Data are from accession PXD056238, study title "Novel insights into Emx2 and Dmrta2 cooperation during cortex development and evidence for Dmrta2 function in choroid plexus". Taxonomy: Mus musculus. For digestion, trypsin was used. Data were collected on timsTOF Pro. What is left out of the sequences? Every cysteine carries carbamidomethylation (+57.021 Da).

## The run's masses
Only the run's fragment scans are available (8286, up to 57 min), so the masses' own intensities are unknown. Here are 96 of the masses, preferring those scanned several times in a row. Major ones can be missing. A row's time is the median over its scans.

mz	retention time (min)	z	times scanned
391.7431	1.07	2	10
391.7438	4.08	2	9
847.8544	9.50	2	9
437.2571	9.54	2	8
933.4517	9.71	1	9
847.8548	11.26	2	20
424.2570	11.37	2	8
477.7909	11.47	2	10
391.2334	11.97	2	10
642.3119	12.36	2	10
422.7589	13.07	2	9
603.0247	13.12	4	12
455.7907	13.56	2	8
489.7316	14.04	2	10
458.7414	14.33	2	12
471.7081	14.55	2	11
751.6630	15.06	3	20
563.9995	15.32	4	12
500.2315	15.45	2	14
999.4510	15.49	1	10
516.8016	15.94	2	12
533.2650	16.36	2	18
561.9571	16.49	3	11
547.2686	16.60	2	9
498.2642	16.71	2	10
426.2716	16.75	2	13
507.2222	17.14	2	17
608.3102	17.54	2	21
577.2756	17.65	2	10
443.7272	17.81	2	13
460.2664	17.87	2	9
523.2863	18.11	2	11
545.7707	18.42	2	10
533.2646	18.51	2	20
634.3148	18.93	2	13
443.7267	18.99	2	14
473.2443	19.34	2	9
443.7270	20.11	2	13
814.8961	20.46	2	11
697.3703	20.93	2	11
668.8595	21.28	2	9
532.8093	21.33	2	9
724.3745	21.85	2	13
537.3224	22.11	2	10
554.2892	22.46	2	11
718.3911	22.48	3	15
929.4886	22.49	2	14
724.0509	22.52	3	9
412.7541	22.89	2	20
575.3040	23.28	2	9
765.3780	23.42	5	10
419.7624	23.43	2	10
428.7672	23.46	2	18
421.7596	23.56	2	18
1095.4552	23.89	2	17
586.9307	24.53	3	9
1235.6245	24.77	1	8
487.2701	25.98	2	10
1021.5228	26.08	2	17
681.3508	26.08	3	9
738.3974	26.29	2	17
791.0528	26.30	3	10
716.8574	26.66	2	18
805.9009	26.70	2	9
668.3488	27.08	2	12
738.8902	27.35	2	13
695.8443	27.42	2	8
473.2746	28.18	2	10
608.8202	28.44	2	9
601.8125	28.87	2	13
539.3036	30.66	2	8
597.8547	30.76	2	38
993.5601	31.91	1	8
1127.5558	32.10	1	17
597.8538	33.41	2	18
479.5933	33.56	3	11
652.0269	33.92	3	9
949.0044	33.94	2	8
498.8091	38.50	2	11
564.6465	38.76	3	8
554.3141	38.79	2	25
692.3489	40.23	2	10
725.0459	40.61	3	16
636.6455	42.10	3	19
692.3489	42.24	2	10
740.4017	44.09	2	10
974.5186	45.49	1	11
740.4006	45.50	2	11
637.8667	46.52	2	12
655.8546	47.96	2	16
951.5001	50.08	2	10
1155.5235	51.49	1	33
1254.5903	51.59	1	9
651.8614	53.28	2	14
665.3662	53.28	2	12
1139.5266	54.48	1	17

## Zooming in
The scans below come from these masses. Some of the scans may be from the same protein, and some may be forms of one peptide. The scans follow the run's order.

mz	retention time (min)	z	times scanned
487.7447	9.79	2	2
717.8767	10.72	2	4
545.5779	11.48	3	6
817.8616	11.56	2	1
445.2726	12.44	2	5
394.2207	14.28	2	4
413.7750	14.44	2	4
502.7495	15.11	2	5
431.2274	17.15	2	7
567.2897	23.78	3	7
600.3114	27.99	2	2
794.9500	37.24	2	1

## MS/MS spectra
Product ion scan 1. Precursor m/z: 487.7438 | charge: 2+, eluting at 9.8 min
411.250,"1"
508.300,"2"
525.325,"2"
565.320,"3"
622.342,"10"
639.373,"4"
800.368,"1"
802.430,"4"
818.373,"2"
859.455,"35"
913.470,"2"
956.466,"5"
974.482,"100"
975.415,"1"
Labelled peaks: y4 (525.33), y6 (639.37), y7 (802.43), y8 (859.46), b8 (800.37), y3-17 (411.25), y4-17 (508.30), y5-17 (565.32), y6-17 (622.34), precursor (974.48)
Candidate: DGYGGPPRR
Chance of being right: 0.99
Competing matches: nothing close

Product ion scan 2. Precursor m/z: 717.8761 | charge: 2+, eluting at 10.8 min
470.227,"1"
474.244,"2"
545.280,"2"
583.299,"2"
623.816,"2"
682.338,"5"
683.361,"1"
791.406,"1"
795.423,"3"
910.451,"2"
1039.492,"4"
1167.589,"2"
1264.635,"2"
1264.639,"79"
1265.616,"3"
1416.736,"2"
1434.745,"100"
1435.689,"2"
Labelled peaks: y6 (474.24), y7 (545.28), y8 (682.34), y9 (795.42), y10 (910.45), y11 (1039.49), y12 (1167.59), y13 (1264.64), y13-18(2+) (623.82), precursor (1434.75), internal PKED (470.23)
Candidate: AVPKEDIHAGGGGAR
Chance of being right: 0.99
Competing matches: nothing close

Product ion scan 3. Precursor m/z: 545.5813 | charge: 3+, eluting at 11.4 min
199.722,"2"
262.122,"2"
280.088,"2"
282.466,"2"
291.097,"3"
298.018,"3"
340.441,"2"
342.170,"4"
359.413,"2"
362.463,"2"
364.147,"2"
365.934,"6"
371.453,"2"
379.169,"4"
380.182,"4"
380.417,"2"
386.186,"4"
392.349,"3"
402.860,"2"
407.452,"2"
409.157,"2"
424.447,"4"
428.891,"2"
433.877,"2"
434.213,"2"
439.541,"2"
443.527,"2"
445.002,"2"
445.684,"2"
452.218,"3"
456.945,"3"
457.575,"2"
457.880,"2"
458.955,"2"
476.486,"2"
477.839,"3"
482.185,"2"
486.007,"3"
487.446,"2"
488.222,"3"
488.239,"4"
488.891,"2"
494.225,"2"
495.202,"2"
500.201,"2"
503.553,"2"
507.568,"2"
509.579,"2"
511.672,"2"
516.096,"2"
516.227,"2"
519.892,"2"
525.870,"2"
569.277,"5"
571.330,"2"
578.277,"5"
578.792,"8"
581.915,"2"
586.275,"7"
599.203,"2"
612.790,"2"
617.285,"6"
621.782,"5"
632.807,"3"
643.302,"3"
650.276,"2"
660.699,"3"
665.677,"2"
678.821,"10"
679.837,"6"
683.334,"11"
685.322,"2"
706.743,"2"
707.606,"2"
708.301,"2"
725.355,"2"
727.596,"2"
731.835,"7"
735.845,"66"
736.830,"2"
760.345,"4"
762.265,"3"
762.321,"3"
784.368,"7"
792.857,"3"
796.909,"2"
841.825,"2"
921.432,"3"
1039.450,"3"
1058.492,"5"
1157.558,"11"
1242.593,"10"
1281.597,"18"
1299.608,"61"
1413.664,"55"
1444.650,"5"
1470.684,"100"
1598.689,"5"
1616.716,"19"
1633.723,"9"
Labelled peaks: y5 (586.28), y6 (683.33), y6(2+) (342.17), y7 (784.37), y8 (921.43), y9 (1058.49), y10(2+) (578.28), y11 (1242.59), y11(2+) (621.78), y12 (1299.61), y13(2+) (731.84), y13(3+) (488.22), y14(2+) (760.35), y8-18(2+) (452.22), y10-18(2+) (569.28), y11-18(2+) (612.79), y12-18 (1281.60), y13-18 (1444.65), b10-18(2+) (516.23), internal GSPH (379.17)
Candidate: DGYGSPHHTPPCGPR
Chance of being right: 0.90
Competing matches: nothing close

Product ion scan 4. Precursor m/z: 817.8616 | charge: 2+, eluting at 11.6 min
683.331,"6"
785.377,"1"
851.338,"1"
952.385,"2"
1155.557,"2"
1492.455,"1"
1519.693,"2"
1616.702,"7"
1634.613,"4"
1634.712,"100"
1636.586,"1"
Labelled peaks: y6 (683.33), y10 (1155.56), y14 (1519.69), b8 (851.34), b9 (952.39), precursor (1634.71)
Candidate: DGYGSPHHTPPCGPR
Chance of being right: 0.90
Competing matches: nothing close

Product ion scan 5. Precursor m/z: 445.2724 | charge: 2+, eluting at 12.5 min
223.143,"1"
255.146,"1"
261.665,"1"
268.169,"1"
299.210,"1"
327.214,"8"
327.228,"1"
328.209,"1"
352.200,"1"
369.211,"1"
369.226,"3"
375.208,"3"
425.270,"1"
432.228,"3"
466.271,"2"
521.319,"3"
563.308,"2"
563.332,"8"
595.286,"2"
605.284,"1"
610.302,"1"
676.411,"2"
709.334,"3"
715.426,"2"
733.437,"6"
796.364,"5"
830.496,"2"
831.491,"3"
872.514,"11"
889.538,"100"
Labelled peaks: y3 (369.23), y5 (563.33), y6 (676.41), y7 (733.44), b3 (327.21), b5 (521.32), b7 (715.43), y2-17 (255.15), y3-17 (352.20), precursor (889.54)
Candidate: RGLPPPPR
Chance of being right: 0.99
Competing matches: nothing close

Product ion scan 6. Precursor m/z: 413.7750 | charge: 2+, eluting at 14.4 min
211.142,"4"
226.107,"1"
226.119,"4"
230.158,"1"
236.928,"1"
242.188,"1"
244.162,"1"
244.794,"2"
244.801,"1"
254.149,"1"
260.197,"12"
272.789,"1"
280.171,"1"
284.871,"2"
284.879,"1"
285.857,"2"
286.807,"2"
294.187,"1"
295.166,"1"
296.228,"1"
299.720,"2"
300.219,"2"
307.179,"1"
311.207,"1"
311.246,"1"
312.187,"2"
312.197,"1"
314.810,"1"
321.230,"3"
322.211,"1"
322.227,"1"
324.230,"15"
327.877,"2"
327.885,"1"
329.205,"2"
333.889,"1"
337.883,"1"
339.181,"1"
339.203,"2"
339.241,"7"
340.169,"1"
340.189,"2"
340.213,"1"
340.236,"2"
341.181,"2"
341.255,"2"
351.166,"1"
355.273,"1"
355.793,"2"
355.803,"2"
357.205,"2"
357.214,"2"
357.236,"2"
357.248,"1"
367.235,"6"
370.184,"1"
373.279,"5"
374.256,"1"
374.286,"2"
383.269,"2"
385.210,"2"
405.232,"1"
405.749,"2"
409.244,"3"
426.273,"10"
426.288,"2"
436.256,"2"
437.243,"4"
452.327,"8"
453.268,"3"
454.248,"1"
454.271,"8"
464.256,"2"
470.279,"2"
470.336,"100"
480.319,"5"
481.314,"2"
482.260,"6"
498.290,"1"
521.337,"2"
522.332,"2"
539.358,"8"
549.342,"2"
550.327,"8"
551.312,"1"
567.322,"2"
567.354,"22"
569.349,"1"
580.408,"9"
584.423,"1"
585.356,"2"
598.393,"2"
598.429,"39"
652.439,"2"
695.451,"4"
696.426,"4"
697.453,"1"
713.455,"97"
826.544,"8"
Labelled peaks: y2 (260.20), y3 (373.28), y4 (470.34), y5 (598.43), y5(2+) (299.72), y6 (713.46), y6(2+) (357.24), b3 (357.21), b4 (454.27), b5 (567.35), y2-18 (242.19), y3-18 (355.27), y4-18 (452.33), y6-18 (695.45), y6-17 (696.43), b3-18 (339.20), b3-17 (340.19), b4-18 (436.26), b4-17 (437.24), b5-18 (549.34), b5-17 (550.33), a4 (426.27), a5 (539.36), precursor (826.54), internal PIL (324.23), internal KPI (339.24), internal DKP (341.18)
Candidate: IDKPILK
Chance of being right: 0.85
Competing matches: nothing close

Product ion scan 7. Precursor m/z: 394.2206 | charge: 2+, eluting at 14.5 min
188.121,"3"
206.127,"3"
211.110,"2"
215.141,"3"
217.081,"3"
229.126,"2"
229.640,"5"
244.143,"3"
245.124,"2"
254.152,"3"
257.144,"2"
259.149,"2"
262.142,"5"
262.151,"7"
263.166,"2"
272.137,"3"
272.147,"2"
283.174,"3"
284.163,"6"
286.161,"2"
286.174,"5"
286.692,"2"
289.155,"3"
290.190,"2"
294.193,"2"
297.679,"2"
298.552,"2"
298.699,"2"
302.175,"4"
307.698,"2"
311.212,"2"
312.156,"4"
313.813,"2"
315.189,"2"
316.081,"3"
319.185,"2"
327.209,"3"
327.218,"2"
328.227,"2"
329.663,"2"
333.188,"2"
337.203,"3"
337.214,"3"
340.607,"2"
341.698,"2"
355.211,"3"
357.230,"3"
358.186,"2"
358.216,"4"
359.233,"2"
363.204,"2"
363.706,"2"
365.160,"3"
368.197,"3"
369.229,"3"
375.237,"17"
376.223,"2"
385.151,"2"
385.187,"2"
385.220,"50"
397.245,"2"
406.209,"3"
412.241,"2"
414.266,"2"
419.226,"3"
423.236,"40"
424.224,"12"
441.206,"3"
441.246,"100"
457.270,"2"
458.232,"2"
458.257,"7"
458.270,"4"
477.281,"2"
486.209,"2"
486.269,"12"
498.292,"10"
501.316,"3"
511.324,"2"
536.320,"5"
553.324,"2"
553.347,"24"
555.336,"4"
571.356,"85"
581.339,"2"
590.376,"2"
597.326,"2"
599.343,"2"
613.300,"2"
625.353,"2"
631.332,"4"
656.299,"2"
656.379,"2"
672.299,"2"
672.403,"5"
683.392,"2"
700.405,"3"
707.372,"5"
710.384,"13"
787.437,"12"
Labelled peaks: y3 (385.22), y4 (486.27), y5 (599.34), y6 (700.41), b3 (302.18), y3-17 (368.20), y5-18 (581.34), y6-18(2+) (341.70), b3-18 (284.16), b6-18(2+) (312.16), precursor (787.44)
Candidate: STLTTHK
Chance of being right: 0.90
Competing matches: nothing close

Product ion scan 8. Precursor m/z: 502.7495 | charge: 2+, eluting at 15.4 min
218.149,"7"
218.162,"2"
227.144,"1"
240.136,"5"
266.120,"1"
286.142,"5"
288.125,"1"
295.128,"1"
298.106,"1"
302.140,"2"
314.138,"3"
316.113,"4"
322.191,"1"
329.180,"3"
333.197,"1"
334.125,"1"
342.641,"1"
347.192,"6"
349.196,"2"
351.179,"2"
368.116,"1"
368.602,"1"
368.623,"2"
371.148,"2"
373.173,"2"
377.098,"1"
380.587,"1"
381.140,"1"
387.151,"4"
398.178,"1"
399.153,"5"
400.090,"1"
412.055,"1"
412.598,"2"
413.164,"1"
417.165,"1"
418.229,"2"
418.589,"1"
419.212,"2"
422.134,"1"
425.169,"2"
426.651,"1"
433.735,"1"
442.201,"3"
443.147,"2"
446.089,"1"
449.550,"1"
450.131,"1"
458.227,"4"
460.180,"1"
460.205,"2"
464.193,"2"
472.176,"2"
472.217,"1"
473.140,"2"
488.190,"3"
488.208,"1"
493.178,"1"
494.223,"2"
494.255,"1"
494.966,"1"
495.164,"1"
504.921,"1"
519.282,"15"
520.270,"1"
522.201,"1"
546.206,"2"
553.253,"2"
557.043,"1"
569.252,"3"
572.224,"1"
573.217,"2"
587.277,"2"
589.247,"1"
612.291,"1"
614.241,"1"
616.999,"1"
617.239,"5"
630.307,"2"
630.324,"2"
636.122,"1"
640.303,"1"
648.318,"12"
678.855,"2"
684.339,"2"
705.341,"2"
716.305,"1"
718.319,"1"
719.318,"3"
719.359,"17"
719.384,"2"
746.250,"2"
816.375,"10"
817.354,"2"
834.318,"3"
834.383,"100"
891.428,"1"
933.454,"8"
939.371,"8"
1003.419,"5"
Labelled peaks: y6 (719.36), y7 (834.38), b3 (286.14), b4 (373.17), b5 (460.21), b6 (589.25), y6-18(2+) (351.18), y7-18 (816.38), y7-17 (817.35), b5-18 (442.20), internal SEQL (458.23)
Candidate: GLDSSEQLR
Chance of being right: 0.70
Competing matches: nothing close

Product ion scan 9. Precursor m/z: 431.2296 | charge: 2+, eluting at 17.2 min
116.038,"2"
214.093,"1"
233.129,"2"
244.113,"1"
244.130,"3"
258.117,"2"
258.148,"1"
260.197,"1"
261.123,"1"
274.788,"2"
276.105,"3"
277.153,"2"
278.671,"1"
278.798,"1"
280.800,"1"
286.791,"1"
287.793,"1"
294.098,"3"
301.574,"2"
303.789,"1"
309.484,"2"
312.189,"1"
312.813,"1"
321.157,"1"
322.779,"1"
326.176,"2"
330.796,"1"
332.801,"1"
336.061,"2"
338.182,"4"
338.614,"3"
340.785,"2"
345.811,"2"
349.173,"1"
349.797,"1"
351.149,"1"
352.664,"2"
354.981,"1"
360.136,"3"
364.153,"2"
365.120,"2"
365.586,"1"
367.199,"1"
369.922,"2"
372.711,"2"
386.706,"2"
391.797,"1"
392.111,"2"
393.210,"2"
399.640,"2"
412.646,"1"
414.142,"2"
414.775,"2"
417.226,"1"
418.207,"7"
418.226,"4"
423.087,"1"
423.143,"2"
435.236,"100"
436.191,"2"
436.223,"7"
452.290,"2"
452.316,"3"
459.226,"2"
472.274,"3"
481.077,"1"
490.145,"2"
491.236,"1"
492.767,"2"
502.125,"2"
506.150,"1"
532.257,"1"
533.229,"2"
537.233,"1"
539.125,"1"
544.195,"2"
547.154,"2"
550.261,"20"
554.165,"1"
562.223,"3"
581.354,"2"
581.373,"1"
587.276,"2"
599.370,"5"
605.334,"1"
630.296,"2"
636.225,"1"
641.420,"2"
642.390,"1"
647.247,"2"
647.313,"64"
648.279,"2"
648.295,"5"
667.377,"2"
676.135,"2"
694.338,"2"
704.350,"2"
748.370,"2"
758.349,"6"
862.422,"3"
Labelled peaks: y2 (338.18), y3 (435.24), y4 (550.26), y5 (647.31), y6 (748.37), b3 (312.19), y2-17 (321.16), y3-18 (417.23), y3-17 (418.21), y4-18 (532.26), y4-17 (533.23), y5-17 (630.30), internal PY-28 (233.13), internal PY (261.12)
Candidate: LTPDPYR
Chance of being right: 0.99
Competing matches: nothing close

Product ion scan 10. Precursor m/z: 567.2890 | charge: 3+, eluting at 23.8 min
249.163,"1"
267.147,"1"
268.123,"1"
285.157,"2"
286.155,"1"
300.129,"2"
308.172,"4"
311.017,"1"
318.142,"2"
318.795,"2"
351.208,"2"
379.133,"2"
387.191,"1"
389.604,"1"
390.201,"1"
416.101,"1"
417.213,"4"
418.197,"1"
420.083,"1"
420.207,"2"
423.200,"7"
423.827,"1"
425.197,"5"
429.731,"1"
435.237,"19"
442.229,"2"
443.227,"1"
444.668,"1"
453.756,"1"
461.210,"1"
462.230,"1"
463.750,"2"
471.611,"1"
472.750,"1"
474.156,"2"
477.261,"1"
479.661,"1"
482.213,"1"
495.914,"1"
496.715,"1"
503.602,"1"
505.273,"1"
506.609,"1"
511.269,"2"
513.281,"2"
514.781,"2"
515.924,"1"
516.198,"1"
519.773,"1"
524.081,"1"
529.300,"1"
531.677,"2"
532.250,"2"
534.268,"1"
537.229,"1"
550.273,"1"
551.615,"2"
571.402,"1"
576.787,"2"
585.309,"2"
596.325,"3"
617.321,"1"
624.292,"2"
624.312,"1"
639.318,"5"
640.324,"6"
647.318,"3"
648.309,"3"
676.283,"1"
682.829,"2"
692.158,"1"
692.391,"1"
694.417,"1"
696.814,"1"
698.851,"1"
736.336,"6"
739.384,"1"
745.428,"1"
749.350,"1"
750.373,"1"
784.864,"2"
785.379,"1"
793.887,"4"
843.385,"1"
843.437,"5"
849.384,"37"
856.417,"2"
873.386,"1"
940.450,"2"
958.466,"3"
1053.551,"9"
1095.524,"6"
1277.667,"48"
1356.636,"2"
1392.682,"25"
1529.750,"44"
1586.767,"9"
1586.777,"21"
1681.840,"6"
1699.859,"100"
Compared with scan 9, this peptide measures about 838.40 Da heavier. The peaks in common include scan 9's y3 and y5. Moved by the same mass: scan 9's y6 to 1586.77 (y13 here).
Labelled peaks: y3 (435.24), y5 (647.32), y10 (1277.67), y11 (1392.68), y12 (1529.75), y13 (1586.77), y13(2+) (793.89), b3 (308.17), b4 (423.20), b7(2+) (420.21), b9 (1053.55), y4-18 (532.25), y7-18 (843.44), y13-17(2+) (785.38), b11-18(2+) (624.31), precursor (1699.86)
Candidate: LGHDPYRLTPDPYR
Chance of being right: 0.99
Competing matches: nothing close

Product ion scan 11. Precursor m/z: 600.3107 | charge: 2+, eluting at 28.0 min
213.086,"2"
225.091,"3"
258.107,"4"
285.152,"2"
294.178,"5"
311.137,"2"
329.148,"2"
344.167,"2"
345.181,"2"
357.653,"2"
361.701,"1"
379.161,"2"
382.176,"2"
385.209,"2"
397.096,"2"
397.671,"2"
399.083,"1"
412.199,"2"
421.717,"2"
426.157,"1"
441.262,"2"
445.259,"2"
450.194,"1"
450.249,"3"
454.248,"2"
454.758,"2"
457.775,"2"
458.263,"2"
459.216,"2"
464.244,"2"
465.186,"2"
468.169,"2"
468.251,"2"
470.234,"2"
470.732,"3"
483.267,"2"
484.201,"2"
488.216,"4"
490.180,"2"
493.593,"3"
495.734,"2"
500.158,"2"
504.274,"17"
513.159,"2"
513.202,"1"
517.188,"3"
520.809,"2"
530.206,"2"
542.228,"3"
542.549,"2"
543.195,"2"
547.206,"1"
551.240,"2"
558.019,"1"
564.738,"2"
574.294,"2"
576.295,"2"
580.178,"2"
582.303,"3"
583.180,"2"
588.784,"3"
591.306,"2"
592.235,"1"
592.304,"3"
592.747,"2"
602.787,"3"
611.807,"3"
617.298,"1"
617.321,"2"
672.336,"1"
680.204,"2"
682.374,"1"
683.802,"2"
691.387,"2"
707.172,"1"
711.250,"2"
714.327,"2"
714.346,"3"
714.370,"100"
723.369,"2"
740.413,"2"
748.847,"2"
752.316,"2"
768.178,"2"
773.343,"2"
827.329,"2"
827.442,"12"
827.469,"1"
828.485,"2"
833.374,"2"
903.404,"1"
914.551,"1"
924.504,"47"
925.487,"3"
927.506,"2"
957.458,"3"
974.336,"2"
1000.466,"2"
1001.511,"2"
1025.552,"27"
Labelled peaks: y5 (574.29), y7 (827.44), y8 (924.50), y9 (1025.55), b5 (470.23), y8-17(2+) (454.25), y9-18(2+) (504.27), b3-18 (258.11), b8-18(2+) (412.20), precursor-18(2+) (591.31)
Candidate: SSTPPRQSPSR
Chance of being right: 0.95
Competing matches: nothing close

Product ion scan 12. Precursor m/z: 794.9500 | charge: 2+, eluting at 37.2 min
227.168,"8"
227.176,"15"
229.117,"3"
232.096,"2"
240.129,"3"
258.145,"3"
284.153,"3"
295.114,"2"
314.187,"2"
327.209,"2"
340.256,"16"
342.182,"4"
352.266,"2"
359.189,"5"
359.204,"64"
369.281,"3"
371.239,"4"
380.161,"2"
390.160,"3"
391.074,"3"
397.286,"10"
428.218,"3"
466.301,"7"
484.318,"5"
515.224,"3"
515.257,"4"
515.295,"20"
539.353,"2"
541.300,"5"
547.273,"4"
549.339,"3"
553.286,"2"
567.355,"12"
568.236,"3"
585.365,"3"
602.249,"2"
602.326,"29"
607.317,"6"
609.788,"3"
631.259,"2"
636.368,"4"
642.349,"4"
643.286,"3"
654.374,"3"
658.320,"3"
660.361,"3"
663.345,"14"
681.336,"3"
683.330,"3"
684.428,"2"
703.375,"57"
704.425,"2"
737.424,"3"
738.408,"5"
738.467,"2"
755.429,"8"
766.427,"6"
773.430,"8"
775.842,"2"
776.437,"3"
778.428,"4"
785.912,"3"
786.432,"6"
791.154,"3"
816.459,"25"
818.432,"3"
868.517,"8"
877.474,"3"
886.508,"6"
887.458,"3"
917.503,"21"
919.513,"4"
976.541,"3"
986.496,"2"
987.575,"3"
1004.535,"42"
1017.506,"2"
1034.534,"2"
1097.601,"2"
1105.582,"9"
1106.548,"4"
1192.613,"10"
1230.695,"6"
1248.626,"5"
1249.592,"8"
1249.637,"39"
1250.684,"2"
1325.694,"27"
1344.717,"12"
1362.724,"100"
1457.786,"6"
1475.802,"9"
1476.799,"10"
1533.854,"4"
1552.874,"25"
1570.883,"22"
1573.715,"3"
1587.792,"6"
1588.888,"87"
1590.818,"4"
Labelled peaks: y10 (1105.58), y11 (1192.61), y12 (1249.64), y13 (1362.72), y14 (1475.80), y14(2+) (738.41), b2 (227.18), b3 (340.26), b4 (397.29), b5 (484.32), b8 (755.43), b9 (868.52), y6-18 (703.38), y7-18 (816.46), y13-18 (1344.72), y14-18 (1457.79), b5-18 (466.30), b8-18 (737.42), a4 (369.28), precursor-17(2+) (786.43), precursor (1588.89), y14 iso1 (1476.80)
Candidate: LLLGSPSSLSPFSKR
Chance of being right: 0.90
Competing matches: nothing close

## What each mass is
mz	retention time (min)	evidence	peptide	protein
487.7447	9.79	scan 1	DGYGGPPRR	Rbmx
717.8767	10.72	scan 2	AVPKEDIHAGGGGAR	Hnrnpa0
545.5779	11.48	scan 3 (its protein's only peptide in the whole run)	DGYGSPHHTPPCGPR	Mplkip (rests on one peptide)
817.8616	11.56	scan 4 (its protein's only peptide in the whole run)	DGYGSPHHTPPCGPR	Mplkip (rests on one peptide)
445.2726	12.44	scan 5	RGLPPPPR	Rbmx (or a close relative)
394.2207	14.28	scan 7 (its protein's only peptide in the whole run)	STLTTHK	Zfp677 (rests on one peptide)
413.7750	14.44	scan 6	IDKPILK	Rpl8
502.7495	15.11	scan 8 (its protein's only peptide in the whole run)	GLDSSEQLR (uncertain)	Pramel5, if the peptide is right (rests on one peptide)
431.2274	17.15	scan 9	LTPDPYR	Son
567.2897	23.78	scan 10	LGHDPYRLTPDPYR	Son
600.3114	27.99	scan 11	SSTPPRQSPSR	Srrm2
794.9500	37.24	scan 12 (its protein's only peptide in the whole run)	LLLGSPSSLSPFSKR	Bcl11a (rests on one peptide)

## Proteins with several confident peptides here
- Scans 1 and 5: 2 peptides of RNA-binding motif protein, X chromosome (Rbmx, Q9WV02). These scans cover residues 94-101 and 188-196 of its 391 residues. 1 of the peptides could also come from a close relative.
- Scans 9 and 10: 2 peptides of Protein SON (Son, Q9QX47). These scans cover residues 946-959 of its 2444 residues.